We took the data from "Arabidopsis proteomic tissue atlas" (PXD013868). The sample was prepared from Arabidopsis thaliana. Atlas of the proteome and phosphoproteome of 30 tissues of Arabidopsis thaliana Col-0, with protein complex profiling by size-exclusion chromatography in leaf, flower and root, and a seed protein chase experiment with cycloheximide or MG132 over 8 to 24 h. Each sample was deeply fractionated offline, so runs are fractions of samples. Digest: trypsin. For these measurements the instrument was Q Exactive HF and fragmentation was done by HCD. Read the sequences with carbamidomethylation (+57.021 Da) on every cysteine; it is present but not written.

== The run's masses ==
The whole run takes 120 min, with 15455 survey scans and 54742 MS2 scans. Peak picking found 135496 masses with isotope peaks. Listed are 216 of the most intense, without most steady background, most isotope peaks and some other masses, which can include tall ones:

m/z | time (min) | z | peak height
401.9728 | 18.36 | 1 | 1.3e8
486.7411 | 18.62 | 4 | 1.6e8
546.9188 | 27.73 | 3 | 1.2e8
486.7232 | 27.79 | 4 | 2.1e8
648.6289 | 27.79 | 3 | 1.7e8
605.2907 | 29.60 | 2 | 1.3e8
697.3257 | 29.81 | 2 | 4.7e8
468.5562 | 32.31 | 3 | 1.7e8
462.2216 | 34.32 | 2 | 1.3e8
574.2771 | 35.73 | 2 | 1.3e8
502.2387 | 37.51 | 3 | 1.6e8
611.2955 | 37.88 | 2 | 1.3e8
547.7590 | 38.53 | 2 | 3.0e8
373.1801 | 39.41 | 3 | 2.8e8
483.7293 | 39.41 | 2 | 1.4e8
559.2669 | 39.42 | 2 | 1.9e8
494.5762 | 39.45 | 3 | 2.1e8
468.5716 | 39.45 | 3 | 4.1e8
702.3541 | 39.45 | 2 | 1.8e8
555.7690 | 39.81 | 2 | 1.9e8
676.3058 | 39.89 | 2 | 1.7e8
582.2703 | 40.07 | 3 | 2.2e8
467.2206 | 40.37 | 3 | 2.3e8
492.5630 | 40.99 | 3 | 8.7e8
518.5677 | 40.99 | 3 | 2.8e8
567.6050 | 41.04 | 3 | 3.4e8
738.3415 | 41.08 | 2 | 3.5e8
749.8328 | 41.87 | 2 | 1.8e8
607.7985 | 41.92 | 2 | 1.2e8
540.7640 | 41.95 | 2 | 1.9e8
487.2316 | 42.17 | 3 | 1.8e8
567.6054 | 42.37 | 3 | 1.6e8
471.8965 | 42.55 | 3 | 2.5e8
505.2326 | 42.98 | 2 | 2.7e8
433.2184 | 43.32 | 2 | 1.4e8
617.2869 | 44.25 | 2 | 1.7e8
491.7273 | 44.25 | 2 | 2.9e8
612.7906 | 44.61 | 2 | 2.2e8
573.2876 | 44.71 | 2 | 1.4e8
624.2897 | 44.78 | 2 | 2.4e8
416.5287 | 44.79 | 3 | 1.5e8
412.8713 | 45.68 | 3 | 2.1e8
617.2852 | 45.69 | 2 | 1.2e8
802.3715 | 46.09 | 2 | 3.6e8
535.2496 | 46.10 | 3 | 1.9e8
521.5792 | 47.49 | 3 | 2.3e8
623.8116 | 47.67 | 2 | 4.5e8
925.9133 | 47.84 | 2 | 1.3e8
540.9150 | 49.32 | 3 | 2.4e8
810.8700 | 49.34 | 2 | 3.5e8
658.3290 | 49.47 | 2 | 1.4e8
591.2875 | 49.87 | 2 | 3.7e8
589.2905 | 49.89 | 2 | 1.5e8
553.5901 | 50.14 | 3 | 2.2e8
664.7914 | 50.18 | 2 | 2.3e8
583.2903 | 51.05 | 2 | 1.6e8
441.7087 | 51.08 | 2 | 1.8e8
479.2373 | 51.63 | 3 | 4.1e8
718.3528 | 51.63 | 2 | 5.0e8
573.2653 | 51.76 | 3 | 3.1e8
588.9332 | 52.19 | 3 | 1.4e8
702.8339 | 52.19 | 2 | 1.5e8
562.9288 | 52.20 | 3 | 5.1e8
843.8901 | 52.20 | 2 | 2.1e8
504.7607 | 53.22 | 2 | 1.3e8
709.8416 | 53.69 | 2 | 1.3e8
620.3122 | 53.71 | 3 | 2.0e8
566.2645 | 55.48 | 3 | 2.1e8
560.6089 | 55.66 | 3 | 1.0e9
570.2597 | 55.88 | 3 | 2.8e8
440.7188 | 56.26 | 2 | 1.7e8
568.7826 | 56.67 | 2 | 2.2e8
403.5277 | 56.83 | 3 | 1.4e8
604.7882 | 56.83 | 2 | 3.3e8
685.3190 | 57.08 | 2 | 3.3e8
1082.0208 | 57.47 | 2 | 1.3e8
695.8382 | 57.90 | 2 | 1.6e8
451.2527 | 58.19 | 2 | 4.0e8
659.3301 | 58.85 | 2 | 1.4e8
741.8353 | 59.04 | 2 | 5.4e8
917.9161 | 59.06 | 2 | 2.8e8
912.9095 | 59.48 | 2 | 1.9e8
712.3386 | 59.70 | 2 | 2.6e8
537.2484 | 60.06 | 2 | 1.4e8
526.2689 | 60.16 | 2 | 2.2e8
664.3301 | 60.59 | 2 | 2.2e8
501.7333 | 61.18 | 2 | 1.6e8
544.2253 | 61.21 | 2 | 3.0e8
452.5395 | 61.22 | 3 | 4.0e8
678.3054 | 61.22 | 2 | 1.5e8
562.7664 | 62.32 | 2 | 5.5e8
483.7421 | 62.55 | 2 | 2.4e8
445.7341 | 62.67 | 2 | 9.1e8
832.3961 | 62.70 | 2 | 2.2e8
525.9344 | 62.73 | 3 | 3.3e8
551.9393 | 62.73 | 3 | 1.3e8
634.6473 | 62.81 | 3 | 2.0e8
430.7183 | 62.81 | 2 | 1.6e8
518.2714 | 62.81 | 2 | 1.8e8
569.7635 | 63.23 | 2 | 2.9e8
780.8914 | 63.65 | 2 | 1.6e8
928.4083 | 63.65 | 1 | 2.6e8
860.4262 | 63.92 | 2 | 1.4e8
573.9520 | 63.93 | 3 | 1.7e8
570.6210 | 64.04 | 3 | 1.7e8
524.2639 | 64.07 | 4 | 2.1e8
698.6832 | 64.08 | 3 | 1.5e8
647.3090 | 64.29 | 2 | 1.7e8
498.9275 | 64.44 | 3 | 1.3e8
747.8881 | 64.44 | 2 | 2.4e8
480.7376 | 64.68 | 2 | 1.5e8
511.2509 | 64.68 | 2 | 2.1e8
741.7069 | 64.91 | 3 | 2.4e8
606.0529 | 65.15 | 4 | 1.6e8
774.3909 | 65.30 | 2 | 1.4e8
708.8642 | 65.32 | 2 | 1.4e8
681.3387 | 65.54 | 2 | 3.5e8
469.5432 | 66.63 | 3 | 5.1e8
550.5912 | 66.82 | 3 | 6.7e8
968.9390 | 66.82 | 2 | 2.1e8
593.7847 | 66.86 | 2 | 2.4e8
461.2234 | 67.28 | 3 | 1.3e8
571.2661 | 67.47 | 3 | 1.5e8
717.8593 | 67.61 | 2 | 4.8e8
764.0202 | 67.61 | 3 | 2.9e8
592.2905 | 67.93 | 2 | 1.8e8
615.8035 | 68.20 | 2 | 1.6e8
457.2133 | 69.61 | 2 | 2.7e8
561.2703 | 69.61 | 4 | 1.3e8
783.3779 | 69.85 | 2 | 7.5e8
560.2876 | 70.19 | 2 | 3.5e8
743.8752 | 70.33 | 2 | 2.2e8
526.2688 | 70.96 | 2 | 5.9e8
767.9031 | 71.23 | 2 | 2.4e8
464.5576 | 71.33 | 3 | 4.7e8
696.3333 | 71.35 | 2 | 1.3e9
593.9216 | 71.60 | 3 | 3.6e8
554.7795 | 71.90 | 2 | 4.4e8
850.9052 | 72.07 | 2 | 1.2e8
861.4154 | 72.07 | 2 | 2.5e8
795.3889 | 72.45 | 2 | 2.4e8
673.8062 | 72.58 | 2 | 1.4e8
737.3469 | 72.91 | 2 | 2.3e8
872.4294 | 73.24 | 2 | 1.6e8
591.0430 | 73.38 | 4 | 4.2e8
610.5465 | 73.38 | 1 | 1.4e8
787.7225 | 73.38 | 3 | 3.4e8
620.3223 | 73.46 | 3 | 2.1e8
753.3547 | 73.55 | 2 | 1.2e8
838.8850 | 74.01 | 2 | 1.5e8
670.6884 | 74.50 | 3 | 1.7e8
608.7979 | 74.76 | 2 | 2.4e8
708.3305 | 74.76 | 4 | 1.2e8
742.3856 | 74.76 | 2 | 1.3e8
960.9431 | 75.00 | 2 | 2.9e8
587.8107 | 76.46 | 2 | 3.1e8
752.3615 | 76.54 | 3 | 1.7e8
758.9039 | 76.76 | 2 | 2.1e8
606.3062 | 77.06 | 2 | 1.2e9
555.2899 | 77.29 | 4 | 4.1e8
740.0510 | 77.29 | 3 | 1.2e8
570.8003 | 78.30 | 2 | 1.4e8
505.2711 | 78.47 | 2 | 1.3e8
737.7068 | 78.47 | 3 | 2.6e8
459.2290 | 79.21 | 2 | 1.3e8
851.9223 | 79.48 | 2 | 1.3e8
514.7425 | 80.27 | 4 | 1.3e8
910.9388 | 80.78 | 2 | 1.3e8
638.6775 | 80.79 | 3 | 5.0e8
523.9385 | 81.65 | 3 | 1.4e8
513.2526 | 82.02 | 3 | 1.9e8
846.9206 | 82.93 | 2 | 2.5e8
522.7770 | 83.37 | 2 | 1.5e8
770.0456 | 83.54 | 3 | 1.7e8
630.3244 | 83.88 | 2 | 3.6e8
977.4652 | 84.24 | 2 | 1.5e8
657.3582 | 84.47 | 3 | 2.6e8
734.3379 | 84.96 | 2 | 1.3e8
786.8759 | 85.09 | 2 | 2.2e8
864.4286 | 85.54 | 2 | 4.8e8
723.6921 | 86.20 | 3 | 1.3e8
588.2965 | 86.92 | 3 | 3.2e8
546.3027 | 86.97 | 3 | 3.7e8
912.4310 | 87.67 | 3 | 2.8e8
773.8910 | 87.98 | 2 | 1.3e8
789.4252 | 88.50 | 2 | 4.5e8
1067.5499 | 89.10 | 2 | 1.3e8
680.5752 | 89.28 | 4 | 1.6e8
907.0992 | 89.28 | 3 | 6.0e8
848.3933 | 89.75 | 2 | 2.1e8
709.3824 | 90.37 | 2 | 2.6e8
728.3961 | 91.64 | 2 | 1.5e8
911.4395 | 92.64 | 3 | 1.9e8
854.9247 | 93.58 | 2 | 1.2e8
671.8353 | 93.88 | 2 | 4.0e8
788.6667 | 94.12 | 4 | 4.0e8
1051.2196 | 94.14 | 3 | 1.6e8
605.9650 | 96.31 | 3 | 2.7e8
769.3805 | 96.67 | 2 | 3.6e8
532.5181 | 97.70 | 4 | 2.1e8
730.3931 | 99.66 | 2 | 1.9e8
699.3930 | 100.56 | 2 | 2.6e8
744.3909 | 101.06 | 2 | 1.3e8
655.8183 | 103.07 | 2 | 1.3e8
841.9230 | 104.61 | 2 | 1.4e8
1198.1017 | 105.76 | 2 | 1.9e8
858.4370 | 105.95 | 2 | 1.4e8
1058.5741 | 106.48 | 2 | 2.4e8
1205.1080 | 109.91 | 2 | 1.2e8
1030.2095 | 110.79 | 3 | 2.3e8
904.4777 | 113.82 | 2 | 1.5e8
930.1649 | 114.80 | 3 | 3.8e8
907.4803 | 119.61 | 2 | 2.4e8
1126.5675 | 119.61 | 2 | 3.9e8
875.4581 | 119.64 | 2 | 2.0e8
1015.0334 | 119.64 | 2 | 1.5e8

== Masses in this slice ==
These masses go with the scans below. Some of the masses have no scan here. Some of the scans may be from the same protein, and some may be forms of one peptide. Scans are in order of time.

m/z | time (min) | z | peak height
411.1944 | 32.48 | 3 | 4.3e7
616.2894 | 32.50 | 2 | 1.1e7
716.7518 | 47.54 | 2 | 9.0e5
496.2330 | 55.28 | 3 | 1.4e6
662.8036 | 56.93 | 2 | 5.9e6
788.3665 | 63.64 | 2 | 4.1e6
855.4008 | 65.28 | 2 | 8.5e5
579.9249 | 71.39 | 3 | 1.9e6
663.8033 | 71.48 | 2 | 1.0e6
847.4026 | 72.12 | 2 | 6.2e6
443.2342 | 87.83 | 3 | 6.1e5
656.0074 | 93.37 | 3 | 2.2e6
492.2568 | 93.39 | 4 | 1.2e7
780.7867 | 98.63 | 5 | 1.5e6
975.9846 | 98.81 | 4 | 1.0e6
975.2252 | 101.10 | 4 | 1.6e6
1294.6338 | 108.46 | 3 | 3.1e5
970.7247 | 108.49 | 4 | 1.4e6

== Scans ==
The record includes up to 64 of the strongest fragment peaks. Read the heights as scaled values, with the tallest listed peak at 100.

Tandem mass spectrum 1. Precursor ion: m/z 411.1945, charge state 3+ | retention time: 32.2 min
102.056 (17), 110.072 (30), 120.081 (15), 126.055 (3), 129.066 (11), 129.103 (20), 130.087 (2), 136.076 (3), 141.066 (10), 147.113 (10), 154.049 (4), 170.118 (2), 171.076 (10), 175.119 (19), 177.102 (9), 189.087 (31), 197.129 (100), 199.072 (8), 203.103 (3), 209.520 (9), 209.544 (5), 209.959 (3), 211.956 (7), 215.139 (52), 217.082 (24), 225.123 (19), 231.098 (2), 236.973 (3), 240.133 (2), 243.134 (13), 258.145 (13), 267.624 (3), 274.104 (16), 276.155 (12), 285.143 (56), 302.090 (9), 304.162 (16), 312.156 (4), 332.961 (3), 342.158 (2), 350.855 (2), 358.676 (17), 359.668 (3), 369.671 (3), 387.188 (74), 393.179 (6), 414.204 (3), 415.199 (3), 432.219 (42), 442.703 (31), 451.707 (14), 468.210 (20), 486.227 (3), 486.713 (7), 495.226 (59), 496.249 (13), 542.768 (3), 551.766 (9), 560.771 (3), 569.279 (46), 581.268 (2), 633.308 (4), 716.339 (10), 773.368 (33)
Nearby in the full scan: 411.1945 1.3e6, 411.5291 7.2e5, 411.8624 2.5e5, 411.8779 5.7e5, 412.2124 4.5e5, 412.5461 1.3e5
Rank 1: ELSEGFHQER (almost certain, 99%)
Protein: Lysine-specific demethylase JMJ27 (JMJ27, Q8VYB9)
Peak assignments: {"102.056": "a1", "110.072": "H immonium", "120.081": "F immonium", "175.119": "y1", "189.087": "int SE-CO", "199.072": "int SE-H2O", "215.139": "a2", "217.082": "int SE", "225.123": "b2-H2O", "243.134": "b2", "274.104": "int SEG", "285.143": "y4²⁺", "304.162": "y2", "312.156": "b3-H2O", "342.158": "int GFH", "358.676": "y5²⁺", "387.188": "y6²⁺", "432.219": "y3", "442.703": "y7-H2O²⁺", "451.707": "y7²⁺", "486.713": "y8-NH3²⁺", "495.226": "y8²⁺", "551.766": "y9²⁺", "569.279": "y4", "773.368": "y6"}

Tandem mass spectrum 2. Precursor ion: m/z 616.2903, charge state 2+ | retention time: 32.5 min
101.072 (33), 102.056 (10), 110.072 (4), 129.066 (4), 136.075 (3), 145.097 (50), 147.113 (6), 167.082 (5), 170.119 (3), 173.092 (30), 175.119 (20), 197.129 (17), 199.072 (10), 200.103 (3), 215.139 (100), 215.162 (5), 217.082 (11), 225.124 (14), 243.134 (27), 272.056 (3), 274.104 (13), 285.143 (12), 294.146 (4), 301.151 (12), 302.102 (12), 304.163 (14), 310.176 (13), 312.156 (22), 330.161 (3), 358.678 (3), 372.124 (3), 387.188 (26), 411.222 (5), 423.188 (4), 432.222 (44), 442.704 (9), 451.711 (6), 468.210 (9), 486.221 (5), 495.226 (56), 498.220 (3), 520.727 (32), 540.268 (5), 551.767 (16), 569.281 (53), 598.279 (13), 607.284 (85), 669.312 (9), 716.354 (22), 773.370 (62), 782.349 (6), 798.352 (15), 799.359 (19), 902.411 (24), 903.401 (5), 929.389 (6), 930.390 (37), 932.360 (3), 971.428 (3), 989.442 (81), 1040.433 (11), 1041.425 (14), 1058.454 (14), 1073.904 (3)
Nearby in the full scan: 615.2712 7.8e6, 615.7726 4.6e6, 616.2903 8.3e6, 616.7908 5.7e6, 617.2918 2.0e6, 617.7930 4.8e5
Same neutral mass as scan 1, in a different charge state and at about the same time. The peaks in common include scan 1's y3, y4, y5²⁺, y6, y6²⁺, y7²⁺, y8²⁺ and y9²⁺.
Rank 1: ELSEGFHQER (almost certain, 99%)
Protein: Lysine-specific demethylase JMJ27 (JMJ27, Q8VYB9)
Peak assignments: {"101.072": "Q immonium", "102.056": "a1", "110.072": "H immonium", "175.119": "y1", "199.072": "int SE-H2O", "215.139": "a2", "217.082": "int SE", "225.124": "b2-H2O", "243.134": "b2", "274.104": "int SEG", "304.163": "y2", "312.156": "b3-H2O", "358.678": "y5²⁺", "387.188": "y6²⁺", "432.222": "y3", "442.704": "y7-H2O²⁺", "451.711": "y7²⁺", "486.221": "y8-H2O²⁺", "495.226": "y8²⁺", "498.220": "b5-H2O", "520.727": "b9-NH3²⁺", "551.767": "y9²⁺", "569.281": "y4", "607.284": "p-H2O²⁺", "716.354": "y5", "773.370": "y6", "782.349": "b7-H2O", "902.411": "y7", "971.428": "y8-H2O", "989.442": "y8", "1040.433": "b9-NH3"}
Looks chimeric with: TAQMEEETYK [z=2] - y1 147.113, b2 173.092, b3 301.151, y2 310.176, y3 411.222, y4 540.268, y5 669.312, y6 798.352, y7 929.389

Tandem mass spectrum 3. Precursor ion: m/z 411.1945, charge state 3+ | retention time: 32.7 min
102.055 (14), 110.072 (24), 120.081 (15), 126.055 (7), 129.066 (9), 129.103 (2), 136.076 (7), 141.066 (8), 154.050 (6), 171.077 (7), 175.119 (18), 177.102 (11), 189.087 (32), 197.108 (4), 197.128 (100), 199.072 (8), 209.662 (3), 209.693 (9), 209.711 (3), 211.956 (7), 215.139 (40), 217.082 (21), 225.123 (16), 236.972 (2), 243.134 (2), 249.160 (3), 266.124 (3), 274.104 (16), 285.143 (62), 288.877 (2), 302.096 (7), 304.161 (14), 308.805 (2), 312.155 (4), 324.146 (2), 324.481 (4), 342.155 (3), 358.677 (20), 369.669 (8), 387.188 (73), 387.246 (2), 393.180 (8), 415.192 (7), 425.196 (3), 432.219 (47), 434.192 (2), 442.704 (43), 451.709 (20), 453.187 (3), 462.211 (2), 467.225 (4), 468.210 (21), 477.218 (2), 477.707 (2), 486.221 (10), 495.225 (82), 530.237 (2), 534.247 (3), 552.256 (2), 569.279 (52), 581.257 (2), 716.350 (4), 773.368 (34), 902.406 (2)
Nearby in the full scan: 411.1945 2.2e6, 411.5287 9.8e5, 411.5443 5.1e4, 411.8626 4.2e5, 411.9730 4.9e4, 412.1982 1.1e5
The same precursor as scan 1. The peaks in common include that scan's y3, y4, y4²⁺, y5²⁺, y6, y6²⁺, y7²⁺ and y8²⁺.
Rank 1: ELSEGFHQER (almost certain, 99%)
Protein: Lysine-specific demethylase JMJ27 (JMJ27, Q8VYB9)
Peak assignments: {"102.055": "a1", "110.072": "H immonium", "120.081": "F immonium", "175.119": "y1", "189.087": "int SE-CO", "199.072": "int SE-H2O", "215.139": "a2", "217.082": "int SE", "225.123": "b2-H2O", "243.134": "b2", "266.124": "int HQ", "274.104": "int SEG", "285.143": "y4²⁺", "304.161": "y2", "312.155": "b3-H2O", "342.155": "int GFH", "358.677": "y5²⁺", "387.188": "y6²⁺", "415.192": "y3-NH3", "432.219": "y3", "442.704": "y7-H2O²⁺", "451.709": "y7²⁺", "486.221": "y8-H2O²⁺", "495.225": "y8²⁺", "552.256": "y4-NH3", "569.279": "y4", "716.350": "y5", "773.368": "y6", "902.406": "y7"}

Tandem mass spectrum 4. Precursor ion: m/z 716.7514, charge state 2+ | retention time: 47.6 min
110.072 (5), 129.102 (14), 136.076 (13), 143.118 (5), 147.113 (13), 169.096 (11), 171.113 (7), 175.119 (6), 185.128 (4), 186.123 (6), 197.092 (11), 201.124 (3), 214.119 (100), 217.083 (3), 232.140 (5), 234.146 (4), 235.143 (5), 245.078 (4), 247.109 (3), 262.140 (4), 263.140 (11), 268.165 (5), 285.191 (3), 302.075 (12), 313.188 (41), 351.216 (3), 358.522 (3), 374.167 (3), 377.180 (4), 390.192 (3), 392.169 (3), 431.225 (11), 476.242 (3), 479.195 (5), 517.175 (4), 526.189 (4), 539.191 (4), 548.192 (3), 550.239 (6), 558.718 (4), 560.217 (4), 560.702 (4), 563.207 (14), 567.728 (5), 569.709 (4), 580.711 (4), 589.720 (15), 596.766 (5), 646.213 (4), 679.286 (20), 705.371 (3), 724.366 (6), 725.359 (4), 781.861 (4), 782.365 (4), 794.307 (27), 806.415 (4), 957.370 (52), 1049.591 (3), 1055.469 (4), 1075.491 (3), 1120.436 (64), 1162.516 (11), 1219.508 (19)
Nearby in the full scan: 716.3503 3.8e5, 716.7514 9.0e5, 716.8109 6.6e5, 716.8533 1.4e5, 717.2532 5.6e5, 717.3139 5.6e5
Rank 1: unassigned

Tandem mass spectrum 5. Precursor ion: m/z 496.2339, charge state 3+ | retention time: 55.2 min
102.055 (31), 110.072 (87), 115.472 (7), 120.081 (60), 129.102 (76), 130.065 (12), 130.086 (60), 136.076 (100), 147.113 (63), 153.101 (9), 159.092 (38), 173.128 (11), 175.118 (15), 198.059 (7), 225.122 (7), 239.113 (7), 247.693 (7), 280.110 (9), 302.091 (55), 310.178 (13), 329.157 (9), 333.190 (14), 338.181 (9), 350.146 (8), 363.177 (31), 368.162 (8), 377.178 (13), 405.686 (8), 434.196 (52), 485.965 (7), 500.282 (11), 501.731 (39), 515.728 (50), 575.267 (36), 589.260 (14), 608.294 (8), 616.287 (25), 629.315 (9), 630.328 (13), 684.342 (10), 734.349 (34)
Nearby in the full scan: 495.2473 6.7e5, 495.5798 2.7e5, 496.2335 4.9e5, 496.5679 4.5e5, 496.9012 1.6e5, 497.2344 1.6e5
Rank 1: GRDWTHGGYFYK (almost certain, 99%)
Protein: Small ribosomal subunit protein mS29 (At1g16870, A0A654EAI6)
Peak assignments: {"110.072": "H immonium", "120.081": "F immonium", "129.102": "y1-H2O", "130.086": "y1-NH3", "136.076": "Y immonium", "147.113": "y1", "159.092": "W immonium", "239.113": "int TH", "310.178": "y2", "329.157": "b3", "368.162": "int GYF", "377.178": "b6²⁺", "405.686": "b7²⁺", "434.196": "b8²⁺", "515.728": "b9²⁺", "589.260": "b10²⁺", "616.287": "b5", "734.349": "y6"}

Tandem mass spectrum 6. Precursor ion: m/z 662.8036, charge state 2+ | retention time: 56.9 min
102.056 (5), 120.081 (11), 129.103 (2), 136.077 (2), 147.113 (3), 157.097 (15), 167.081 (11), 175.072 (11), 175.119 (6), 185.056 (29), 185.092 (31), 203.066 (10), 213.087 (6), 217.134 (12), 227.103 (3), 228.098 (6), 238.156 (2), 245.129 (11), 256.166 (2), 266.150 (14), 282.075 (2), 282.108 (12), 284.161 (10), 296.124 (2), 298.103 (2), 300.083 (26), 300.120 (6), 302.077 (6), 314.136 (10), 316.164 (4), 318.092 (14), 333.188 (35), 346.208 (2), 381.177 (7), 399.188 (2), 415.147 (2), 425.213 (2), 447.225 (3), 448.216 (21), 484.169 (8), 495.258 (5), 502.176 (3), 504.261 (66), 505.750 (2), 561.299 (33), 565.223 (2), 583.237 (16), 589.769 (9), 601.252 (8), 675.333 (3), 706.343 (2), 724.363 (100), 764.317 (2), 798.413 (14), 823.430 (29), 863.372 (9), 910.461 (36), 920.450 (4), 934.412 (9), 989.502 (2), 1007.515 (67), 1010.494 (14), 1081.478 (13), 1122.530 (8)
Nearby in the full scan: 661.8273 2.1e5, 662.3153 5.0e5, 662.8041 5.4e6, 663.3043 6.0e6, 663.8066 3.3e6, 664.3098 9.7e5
Rank 1: DSDPSVYLDGTR (almost certain, 99%)
Protein: hypothetical protein (AT9943_LOCUS730, A0A7G2DS93)
Peak assignments: {"136.077": "Y immonium", "157.097": "int PS-CO", "167.081": "int PS-H2O", "175.072": "a2", "175.119": "y1", "185.056": "b2-H2O", "185.092": "int PS", "203.066": "b2", "213.087": "int DP", "266.150": "int PSV-H2O", "282.108": "int SDP-H2O", "284.161": "int PSV", "300.083": "b3-H2O", "300.120": "int SDP", "316.164": "y3-NH3", "318.092": "b3", "333.188": "y3", "399.188": "int DPSV", "415.147": "b4", "447.225": "y8-NH3²⁺", "448.216": "y4", "484.169": "b5-H2O", "495.258": "y9-H2O²⁺", "502.176": "b5", "504.261": "y9²⁺", "561.299": "y5", "583.237": "b6-H2O", "601.252": "b6", "675.333": "int PSVYLD", "706.343": "y6-H2O", "724.363": "y6", "764.317": "b7", "823.430": "y7", "910.461": "y8", "989.502": "y9-H2O", "1007.515": "y9", "1122.530": "y10"}
Looks chimeric with: FPFAGSEEDAQK [z=2] - y1 147.113, b2 245.129, y3 346.208, y8 863.372, y9 934.412, y10 1081.478

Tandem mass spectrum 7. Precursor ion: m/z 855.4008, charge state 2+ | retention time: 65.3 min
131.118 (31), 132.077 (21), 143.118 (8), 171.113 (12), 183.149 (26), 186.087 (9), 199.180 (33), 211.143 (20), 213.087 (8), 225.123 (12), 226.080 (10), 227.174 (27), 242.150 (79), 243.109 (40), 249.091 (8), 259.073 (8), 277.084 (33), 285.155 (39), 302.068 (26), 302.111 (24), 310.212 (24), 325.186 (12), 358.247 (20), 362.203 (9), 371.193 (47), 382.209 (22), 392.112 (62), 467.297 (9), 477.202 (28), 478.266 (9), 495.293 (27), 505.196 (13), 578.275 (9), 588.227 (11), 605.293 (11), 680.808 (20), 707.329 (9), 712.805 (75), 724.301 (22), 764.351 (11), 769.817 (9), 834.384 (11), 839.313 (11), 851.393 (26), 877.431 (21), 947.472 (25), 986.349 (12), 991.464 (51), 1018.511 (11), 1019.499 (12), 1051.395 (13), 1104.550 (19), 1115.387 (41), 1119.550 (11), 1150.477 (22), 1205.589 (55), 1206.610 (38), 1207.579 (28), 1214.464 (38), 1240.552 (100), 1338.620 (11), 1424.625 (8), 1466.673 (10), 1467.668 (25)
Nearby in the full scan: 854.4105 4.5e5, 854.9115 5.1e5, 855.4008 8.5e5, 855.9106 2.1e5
Rank 1: M[+15.9949]EDITINGIESESQK (almost certain, 99%)
Protein: ATP-dependent DNA helicase DDM1 (DDM1, Q9XFH4)
Peak assignments: {"213.087": "b2-CH4SO", "249.091": "a2", "259.073": "b2-H2O", "277.084": "b2", "285.155": "int ING", "362.203": "y3", "392.112": "b3", "477.202": "a4", "505.196": "b4", "578.275": "y5", "588.227": "b5-H2O", "877.431": "y8", "991.464": "y9", "1104.550": "y10", "1205.589": "y11"}

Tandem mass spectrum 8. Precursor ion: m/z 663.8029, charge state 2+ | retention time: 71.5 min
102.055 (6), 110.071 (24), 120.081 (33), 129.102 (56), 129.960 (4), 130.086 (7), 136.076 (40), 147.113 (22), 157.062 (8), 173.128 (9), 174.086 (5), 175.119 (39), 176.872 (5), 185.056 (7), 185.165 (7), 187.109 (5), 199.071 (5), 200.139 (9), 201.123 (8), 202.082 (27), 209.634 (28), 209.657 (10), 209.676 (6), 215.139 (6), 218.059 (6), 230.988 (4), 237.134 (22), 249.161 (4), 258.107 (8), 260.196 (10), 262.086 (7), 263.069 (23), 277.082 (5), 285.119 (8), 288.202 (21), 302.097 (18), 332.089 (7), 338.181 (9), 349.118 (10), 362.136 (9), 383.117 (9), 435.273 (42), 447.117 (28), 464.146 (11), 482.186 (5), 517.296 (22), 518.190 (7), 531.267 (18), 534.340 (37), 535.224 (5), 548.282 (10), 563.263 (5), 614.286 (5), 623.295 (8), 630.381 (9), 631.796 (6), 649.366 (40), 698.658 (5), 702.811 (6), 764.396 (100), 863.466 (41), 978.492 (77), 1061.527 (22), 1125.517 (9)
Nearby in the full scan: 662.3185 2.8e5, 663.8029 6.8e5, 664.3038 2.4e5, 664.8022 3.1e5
Rank 1: SNM[+15.9949]DVDDVFLR (almost certain, 99%)
Protein: hypothetical protein (AT9943_LOCUS730, A0A7G2DS93)
Peak assignments: {"120.081": "F immonium", "174.086": "a2", "175.119": "y1", "185.056": "b2-NH3", "202.082": "b2", "262.086": "int NM[+15.9949]", "263.069": "int M[+15.9949]D", "285.119": "b3-CH4SO", "288.202": "y2", "332.089": "b3-NH3", "349.118": "b3", "362.136": "int M[+15.9949]DV", "435.273": "y3", "447.117": "b4-NH3", "464.146": "b4", "531.267": "y9-CH4SO²⁺", "534.340": "y4", "563.263": "y9²⁺", "649.366": "y5", "764.396": "y6", "863.466": "y7", "978.492": "y8", "1061.527": "y9-CH4SO", "1125.517": "y9"}

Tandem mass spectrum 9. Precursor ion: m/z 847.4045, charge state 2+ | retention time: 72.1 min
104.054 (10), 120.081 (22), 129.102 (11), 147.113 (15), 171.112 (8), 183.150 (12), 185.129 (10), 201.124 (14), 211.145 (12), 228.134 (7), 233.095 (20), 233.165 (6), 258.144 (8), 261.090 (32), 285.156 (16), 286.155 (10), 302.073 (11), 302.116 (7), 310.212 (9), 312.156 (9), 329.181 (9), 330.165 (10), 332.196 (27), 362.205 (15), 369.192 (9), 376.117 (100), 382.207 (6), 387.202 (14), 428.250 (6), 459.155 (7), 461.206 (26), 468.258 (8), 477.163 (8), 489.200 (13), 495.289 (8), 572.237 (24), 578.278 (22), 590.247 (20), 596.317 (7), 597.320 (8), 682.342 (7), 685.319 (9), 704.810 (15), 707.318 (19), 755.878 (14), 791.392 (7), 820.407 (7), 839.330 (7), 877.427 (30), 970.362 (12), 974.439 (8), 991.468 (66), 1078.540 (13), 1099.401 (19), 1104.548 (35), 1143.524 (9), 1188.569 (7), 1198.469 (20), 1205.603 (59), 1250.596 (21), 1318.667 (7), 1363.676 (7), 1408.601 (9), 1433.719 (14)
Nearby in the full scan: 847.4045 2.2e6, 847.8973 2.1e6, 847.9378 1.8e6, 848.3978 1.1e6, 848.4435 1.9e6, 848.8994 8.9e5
Against scan 7, the neutral mass is about 15.99 Da lighter. Shared peaks include scan 7's y3, y5, y8, y9, y10 and y11. Moved by the same mass: scan 7's b2 to 261.090, b3 to 376.117, b4 to 489.200.
Rank 1: MEDITINGIESESQK (almost certain, 99%)
Protein: ATP-dependent DNA helicase DDM1 (DDM1, Q9XFH4)
Peak assignments: {"104.054": "M immonium", "129.102": "y1-H2O", "147.113": "y1", "171.112": "int GI", "228.134": "int IN", "233.095": "a2", "258.144": "y2-NH3", "261.090": "b2", "285.156": "int ING", "312.156": "int DIT-H2O", "329.181": "int TIN", "330.165": "int DIT", "362.205": "y3", "376.117": "b3", "461.206": "a4", "489.200": "b4", "572.237": "b5-H2O", "578.278": "y5", "590.247": "b5", "685.319": "b6-H2O", "707.318": "y6", "820.407": "y7", "877.427": "y8", "974.439": "y9-NH3", "991.468": "y9", "1104.548": "y10", "1188.569": "y11-NH3", "1205.603": "y11", "1318.667": "y12", "1433.719": "y13"}

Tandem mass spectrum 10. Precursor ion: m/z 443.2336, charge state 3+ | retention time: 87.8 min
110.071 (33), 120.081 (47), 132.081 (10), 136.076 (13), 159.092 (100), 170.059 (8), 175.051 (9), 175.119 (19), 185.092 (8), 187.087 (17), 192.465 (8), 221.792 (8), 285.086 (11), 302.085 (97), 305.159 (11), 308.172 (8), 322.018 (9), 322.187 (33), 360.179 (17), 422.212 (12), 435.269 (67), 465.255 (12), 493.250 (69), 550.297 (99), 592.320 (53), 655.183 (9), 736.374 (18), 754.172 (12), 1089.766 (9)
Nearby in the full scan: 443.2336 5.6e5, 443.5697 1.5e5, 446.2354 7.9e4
Rank 1: AVHGGAVWDIFR (almost certain, 99%)
Protein: Lysine-specific demethylase JMJ27 (JMJ27, Q8VYB9)
Peak assignments: {"110.071": "H immonium", "120.081": "F immonium", "159.092": "W immonium", "175.119": "y1", "305.159": "y2-NH3", "308.172": "b3", "322.187": "y2", "360.179": "y5-NH3²⁺", "422.212": "b5", "435.269": "y3", "465.255": "a6", "493.250": "b6", "550.297": "y4", "592.320": "b7", "736.374": "y5"}

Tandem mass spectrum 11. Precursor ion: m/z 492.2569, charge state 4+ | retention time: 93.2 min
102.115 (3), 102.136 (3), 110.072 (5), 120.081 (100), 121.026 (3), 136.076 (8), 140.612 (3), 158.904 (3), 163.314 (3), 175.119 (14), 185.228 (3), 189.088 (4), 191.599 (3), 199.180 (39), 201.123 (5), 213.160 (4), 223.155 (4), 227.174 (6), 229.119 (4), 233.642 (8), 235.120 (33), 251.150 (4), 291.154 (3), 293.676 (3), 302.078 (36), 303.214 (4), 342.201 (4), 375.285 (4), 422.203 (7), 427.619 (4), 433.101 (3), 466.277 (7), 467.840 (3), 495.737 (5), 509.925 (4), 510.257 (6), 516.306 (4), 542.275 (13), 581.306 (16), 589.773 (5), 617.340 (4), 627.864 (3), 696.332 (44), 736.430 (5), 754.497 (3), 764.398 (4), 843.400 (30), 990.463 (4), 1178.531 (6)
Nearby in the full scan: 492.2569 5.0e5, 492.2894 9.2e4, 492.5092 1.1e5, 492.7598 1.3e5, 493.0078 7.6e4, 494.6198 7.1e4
Rank 1: IIDPHLVSTFFDDYKR (almost certain, 99%)
Protein: hypothetical protein (AT9943_LOCUS730, A0A7G2DS93)
Peak assignments: {"110.072": "H immonium", "120.081": "F immonium", "136.076": "Y immonium", "175.119": "y1", "189.088": "int ST", "199.180": "a2", "201.123": "int ID-CO", "213.160": "int LV", "223.155": "int HL-CO", "227.174": "b2", "229.119": "int ID", "233.642": "y3²⁺", "235.120": "int PH", "251.150": "int HL", "291.154": "y4²⁺", "303.214": "y2", "342.201": "b3", "422.203": "y6²⁺", "466.277": "y3", "495.737": "y7²⁺", "509.925": "y12³⁺", "510.257": "y12³⁺+i", "542.275": "y13³⁺", "581.306": "y4", "589.773": "y9²⁺", "696.332": "y5", "843.400": "y6", "990.463": "y7", "1178.531": "y9"}

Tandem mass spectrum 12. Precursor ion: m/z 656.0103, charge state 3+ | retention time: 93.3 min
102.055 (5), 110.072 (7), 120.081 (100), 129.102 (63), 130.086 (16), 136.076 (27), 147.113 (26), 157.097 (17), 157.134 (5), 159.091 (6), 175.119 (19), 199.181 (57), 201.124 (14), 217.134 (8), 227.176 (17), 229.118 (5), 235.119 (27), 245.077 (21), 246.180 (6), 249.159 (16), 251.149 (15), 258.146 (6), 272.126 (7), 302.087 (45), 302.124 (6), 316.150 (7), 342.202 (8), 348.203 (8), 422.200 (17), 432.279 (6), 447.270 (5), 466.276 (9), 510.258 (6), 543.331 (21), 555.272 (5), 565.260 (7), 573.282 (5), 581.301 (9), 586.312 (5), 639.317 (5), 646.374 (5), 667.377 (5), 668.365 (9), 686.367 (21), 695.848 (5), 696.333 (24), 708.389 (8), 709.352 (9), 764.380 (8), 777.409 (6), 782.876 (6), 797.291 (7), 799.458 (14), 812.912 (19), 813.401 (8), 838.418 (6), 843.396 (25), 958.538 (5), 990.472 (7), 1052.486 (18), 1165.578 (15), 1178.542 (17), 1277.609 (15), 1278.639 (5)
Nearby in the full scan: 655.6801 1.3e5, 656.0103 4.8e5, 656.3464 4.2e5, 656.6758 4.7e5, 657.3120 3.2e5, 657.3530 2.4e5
Same neutral mass as scan 11, in a different charge state and at about the same time. Shared peaks include scan 11's y1, y3, y4, y5, y6, y6²⁺, y7 and y9.
Rank 1: IIDPHLVSTFFDDYKR (almost certain, 99%)
Protein: hypothetical protein (AT9943_LOCUS730, A0A7G2DS93)
Peak assignments: {"110.072": "H immonium", "120.081": "F immonium", "136.076": "Y immonium", "175.119": "y1", "199.181": "a2", "201.124": "int ID-CO", "227.176": "b2", "229.118": "int ID", "235.119": "int PH", "251.149": "int HL", "342.202": "b3", "348.203": "int PHL", "422.200": "y6²⁺", "447.270": "int PHLV", "466.276": "y3", "581.301": "y4", "639.317": "y10²⁺", "695.848": "y11²⁺", "696.333": "y5", "764.380": "y12²⁺", "812.912": "y13²⁺", "843.396": "y6", "958.538": "b9-H2O", "990.472": "y7", "1178.542": "y9", "1277.609": "y10"}
Looks chimeric with: EKSDIIILDDNFESVVK [z=3] - y1 147.113, y2 246.180, b2 258.146, y4 432.279, b5 573.282, b6 686.367, y6 708.389, b7 799.458, y9 1052.486, y10 1165.578

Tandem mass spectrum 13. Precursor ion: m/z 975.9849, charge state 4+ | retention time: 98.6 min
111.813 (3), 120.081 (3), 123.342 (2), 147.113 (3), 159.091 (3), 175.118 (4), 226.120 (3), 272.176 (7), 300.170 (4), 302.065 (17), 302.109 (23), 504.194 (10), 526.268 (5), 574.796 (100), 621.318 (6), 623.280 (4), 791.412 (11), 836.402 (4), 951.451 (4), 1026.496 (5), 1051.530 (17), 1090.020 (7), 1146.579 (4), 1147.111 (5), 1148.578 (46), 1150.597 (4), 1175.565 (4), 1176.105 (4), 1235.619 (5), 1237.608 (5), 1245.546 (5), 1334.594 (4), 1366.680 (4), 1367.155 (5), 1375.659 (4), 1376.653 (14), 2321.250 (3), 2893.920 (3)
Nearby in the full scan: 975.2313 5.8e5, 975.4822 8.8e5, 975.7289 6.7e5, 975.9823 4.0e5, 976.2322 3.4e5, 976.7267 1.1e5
Rank 1: DKAYAQIHLDDMTVHQALQLGQDASPPYGIFNGQR isolated at M+3 (about even, 60%)
Protein: hypothetical protein (AT9943_LOCUS730, A0A7G2DS93), if the peptide is right
Peak assignments: {"120.081": "F immonium", "175.118": "y1", "226.120": "b2-H2O", "526.268": "y9²⁺", "574.796": "y10²⁺", "621.318": "y5", "791.412": "y7", "1051.530": "y9", "1090.020": "b19²⁺", "1146.579": "b20²⁺", "1148.578": "y10", "1235.619": "y11", "1366.680": "b25-H2O²⁺", "1367.155": "b25-NH3²⁺", "1375.659": "b25²⁺"}

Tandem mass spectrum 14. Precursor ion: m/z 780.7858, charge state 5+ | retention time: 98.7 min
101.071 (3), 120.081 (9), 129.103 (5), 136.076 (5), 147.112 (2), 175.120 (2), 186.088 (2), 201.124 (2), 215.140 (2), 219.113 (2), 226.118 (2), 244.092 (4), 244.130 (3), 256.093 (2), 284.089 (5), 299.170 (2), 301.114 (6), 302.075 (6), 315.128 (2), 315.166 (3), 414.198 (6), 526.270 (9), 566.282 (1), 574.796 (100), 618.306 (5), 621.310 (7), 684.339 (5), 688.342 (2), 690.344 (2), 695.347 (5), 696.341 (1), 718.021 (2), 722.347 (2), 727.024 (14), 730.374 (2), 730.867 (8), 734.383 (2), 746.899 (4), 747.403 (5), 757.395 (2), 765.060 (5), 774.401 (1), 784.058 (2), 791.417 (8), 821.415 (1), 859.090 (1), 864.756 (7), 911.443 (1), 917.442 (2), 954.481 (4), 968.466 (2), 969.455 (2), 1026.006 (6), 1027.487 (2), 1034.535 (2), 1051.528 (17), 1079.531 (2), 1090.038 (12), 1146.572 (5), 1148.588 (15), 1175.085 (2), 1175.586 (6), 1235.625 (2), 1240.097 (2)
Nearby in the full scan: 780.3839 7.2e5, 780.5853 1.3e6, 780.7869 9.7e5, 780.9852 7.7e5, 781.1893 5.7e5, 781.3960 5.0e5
Rank 1: DKAYAQIHLDDMTVHQALQLGQDASPPYGIFNGQR isolated at M+2 (highly likely, 85%)
Protein: hypothetical protein (AT9943_LOCUS730, A0A7G2DS93)
Peak assignments: {"101.071": "Q immonium", "120.081": "F immonium", "136.076": "Y immonium", "175.120": "y1", "186.088": "int GQ", "201.124": "int TV", "226.118": "b2-H2O", "244.092": "int QD", "244.130": "b2", "299.170": "int QLG", "301.114": "int GQD", "315.128": "int QDA", "315.166": "b3", "414.198": "int LGQD", "526.270": "y9²⁺", "566.282": "y10-NH3²⁺", "574.796": "y10²⁺", "618.306": "y11²⁺", "621.310": "y5", "684.339": "b18³⁺", "727.024": "b19³⁺", "734.383": "y6", "791.417": "y7", "864.756": "b23³⁺", "917.442": "b25³⁺", "954.481": "y8", "969.455": "b17²⁺", "1026.006": "b18²⁺", "1051.528": "y9", "1090.038": "b19²⁺", "1146.572": "b20²⁺", "1148.588": "y10", "1175.085": "b21²⁺", "1175.586": "b21²⁺+i", "1235.625": "y11"}

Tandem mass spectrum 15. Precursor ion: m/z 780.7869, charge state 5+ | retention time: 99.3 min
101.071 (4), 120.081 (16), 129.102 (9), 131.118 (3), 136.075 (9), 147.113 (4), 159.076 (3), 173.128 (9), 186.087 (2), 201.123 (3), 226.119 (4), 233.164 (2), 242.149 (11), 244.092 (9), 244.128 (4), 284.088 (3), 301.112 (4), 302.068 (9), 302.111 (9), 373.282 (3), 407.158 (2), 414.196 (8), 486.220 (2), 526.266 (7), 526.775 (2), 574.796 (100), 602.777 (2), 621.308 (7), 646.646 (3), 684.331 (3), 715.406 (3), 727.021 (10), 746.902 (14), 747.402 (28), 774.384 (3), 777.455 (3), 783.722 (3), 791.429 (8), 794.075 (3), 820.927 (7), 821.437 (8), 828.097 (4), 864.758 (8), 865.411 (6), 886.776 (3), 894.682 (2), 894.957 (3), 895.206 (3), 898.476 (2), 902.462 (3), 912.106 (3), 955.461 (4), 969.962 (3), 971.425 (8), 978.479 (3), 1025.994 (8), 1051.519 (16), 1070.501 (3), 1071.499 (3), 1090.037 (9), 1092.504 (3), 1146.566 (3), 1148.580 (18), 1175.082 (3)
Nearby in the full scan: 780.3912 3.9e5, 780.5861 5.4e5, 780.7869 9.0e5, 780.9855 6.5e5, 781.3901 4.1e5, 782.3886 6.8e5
Rank 1: DKAYAQIHLDDMTVHQALQLGQDASPPYGIFNGQR isolated at M+2 (highly likely, 90%)
Protein: hypothetical protein (AT9943_LOCUS730, A0A7G2DS93)
Peak assignments: {"101.071": "Q immonium", "120.081": "F immonium", "136.075": "Y immonium", "159.076": "int AS", "173.128": "int TV-CO", "186.087": "int GQ", "201.123": "int TV", "226.119": "b2-H2O", "242.149": "int QI", "244.092": "int QD", "244.128": "b2", "301.112": "int GQD", "414.196": "int LGQD", "526.266": "y9²⁺", "574.796": "y10²⁺", "621.308": "y5", "646.646": "b17³⁺", "684.331": "b18³⁺", "727.021": "b19³⁺", "774.384": "y7-NH3", "783.722": "b21³⁺", "791.429": "y7", "864.758": "b23³⁺", "1025.994": "b18²⁺", "1051.519": "y9", "1090.037": "b19²⁺", "1146.566": "b20²⁺", "1148.580": "y10", "1175.082": "b21²⁺"}

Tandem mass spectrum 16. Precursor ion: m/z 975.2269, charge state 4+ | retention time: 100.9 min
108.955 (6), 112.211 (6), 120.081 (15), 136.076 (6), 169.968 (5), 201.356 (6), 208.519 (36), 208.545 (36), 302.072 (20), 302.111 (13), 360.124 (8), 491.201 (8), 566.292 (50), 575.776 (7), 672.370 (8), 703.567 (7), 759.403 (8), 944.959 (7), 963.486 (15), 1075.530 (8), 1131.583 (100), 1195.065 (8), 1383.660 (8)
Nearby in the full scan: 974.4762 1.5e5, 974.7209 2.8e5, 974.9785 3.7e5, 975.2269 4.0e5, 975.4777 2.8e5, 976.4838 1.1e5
Rank 1: HDEHQPFVSGNGGVVNTIFITGPDM[+15.9949]VPAGFSPETLGR isolated at M+2 (about even, 50%) / HDEHQPFVSGN[+0.9840]GGVVNTIFITGPDM[+15.9949]VPAGFSPETLGR isolated at M+1 (less likely, 5%)
The 1 Da shift has two readings: isotope or deamidation.
Protein: hypothetical protein (AT9943_LOCUS730, A0A7G2DS93), if the peptide is right
Peak assignments, taking the likeliest candidate: {"120.081": "F immonium", "360.124": "int PDM[+15.9949]", "566.292": "y11²⁺", "672.370": "y6", "759.403": "y7", "944.959": "b18²⁺", "963.486": "y9", "1131.583": "y11"}

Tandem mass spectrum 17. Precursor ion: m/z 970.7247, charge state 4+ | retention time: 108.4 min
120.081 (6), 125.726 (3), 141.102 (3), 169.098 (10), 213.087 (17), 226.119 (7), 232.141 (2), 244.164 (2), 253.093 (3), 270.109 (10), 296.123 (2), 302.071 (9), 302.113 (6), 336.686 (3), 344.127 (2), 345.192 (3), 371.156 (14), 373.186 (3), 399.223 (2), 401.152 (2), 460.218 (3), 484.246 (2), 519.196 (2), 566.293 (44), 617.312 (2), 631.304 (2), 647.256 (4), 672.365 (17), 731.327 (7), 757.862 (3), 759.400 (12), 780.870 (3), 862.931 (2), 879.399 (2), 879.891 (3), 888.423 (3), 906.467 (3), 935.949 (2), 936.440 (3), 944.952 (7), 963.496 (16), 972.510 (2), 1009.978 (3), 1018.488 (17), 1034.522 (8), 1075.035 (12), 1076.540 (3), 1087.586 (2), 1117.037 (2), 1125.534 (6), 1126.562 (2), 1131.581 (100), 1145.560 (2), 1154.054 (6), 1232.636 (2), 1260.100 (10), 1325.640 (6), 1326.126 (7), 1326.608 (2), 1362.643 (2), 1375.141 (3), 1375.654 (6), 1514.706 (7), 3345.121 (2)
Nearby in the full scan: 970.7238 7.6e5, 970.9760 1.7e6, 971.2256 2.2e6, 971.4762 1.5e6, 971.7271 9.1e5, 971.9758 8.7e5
Rank 1: HDEHQPFVSGNGGVVNTIFITGPDMVPAGFSPETLGR (almost certain, 99%)
Protein: hypothetical protein (AT9943_LOCUS730, A0A7G2DS93)
Peak assignments: {"120.081": "F immonium", "141.102": "int PA-CO", "169.098": "int PA", "213.087": "int PD", "226.119": "int QP", "232.141": "y2", "253.093": "b2", "270.109": "int GPD", "336.686": "y6²⁺", "344.127": "int PDM", "371.156": "int TGPD", "373.186": "int QPF", "401.152": "int GPDM", "460.218": "int PAGFS", "519.196": "b4", "566.293": "y11²⁺", "647.256": "b5", "672.365": "y6", "731.327": "b14²⁺", "759.400": "y7", "780.870": "b15²⁺", "879.399": "b17-H2O²⁺", "879.891": "b17-NH3²⁺", "888.423": "b17²⁺", "906.467": "y8", "935.949": "b18-H2O²⁺", "936.440": "b18-NH3²⁺", "944.952": "b18²⁺", "963.496": "y9", "1009.978": "b19-NH3²⁺", "1018.488": "b19²⁺", "1034.522": "y10", "1075.035": "b20²⁺", "1117.037": "b21-NH3²⁺", "1125.534": "b21²⁺", "1131.581": "y11", "1145.560": "b33³⁺", "1154.054": "b22²⁺", "1260.100": "b24²⁺", "1325.640": "b25²⁺", "1375.141": "b26²⁺", "1375.654": "b26²⁺+i"}

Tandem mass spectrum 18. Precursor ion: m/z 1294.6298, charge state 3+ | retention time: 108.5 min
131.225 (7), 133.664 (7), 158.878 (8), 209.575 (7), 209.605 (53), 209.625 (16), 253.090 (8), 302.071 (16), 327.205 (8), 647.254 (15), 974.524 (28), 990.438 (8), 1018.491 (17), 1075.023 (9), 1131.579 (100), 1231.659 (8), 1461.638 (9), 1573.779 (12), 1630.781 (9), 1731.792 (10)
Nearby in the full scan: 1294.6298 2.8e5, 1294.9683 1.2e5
Rank 1: HDEHQPFVSGNGGVVNTIFITGPDMVPAGFSPETLGR isolated at M+2 (highly likely, 85%)
Protein: hypothetical protein (AT9943_LOCUS730, A0A7G2DS93)
Peak assignments: {"253.090": "b2", "647.254": "b5", "990.438": "b8", "1018.491": "b19²⁺", "1075.023": "b20²⁺", "1131.579": "y11", "1461.638": "b14", "1573.779": "y15", "1630.781": "y16"}

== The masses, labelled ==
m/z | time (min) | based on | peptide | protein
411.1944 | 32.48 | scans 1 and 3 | ELSEGFHQER | JMJ27
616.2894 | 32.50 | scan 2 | ELSEGFHQER | JMJ27
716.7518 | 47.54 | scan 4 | no label | -
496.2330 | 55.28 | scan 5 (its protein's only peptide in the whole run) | GRDWTHGGYFYK | Small ribosomal subunit protein mS29 (A0A654EAI6) (rests on one peptide)
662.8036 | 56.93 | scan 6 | DSDPSVYLDGTR | hypothetical protein (A0A7G2DS93)
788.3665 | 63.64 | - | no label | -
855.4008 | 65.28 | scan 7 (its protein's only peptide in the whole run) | M[+15.9949]EDITINGIESESQK | DDM1 (rests on one peptide)
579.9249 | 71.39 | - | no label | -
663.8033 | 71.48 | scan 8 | SNM[+15.9949]DVDDVFLR | hypothetical protein (A0A7G2DS93)
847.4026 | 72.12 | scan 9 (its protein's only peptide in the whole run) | MEDITINGIESESQK | DDM1 (rests on one peptide)
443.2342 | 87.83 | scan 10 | AVHGGAVWDIFR | JMJ27
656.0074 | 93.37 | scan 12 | IIDPHLVSTFFDDYKR | hypothetical protein (A0A7G2DS93)
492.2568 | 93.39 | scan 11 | IIDPHLVSTFFDDYKR | hypothetical protein (A0A7G2DS93)
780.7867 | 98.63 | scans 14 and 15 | DKAYAQIHLDDMTVHQALQLGQDASPPYGIFNGQR isolated at M+2 | hypothetical protein (A0A7G2DS93)
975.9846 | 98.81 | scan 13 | DKAYAQIHLDDMTVHQALQLGQDASPPYGIFNGQR isolated at M+3 (uncertain) | hypothetical protein (A0A7G2DS93), if the peptide is right
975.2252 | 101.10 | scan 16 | HDEHQPFVSGNGGVVNTIFITGPDM[+15.9949]VPAGFSPETLGR isolated at M+2 (only a guess) | hypothetical protein (A0A7G2DS93), if the peptide is right
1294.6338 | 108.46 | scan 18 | HDEHQPFVSGNGGVVNTIFITGPDMVPAGFSPETLGR isolated at M+2 | hypothetical protein (A0A7G2DS93)
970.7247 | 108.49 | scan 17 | HDEHQPFVSGNGGVVNTIFITGPDMVPAGFSPETLGR | hypothetical protein (A0A7G2DS93)

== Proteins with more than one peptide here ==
- Scans 1, 2, 3 and 10: 2 peptides of Lysine-specific demethylase JMJ27 (JMJ27, Q8VYB9). These scans cover residues 239-248 and 680-691 of its 840 residues.
- Scans 6, 8, 11, 12, 14, 15, 17 and 18: 5 peptides of hypothetical protein (AT9943_LOCUS730, A0A7G2DS93). These scans cover residues 82-129, 402-436, 686-701 and 969-980 of its 1419 residues. Scans 13 and 16 may belong here too.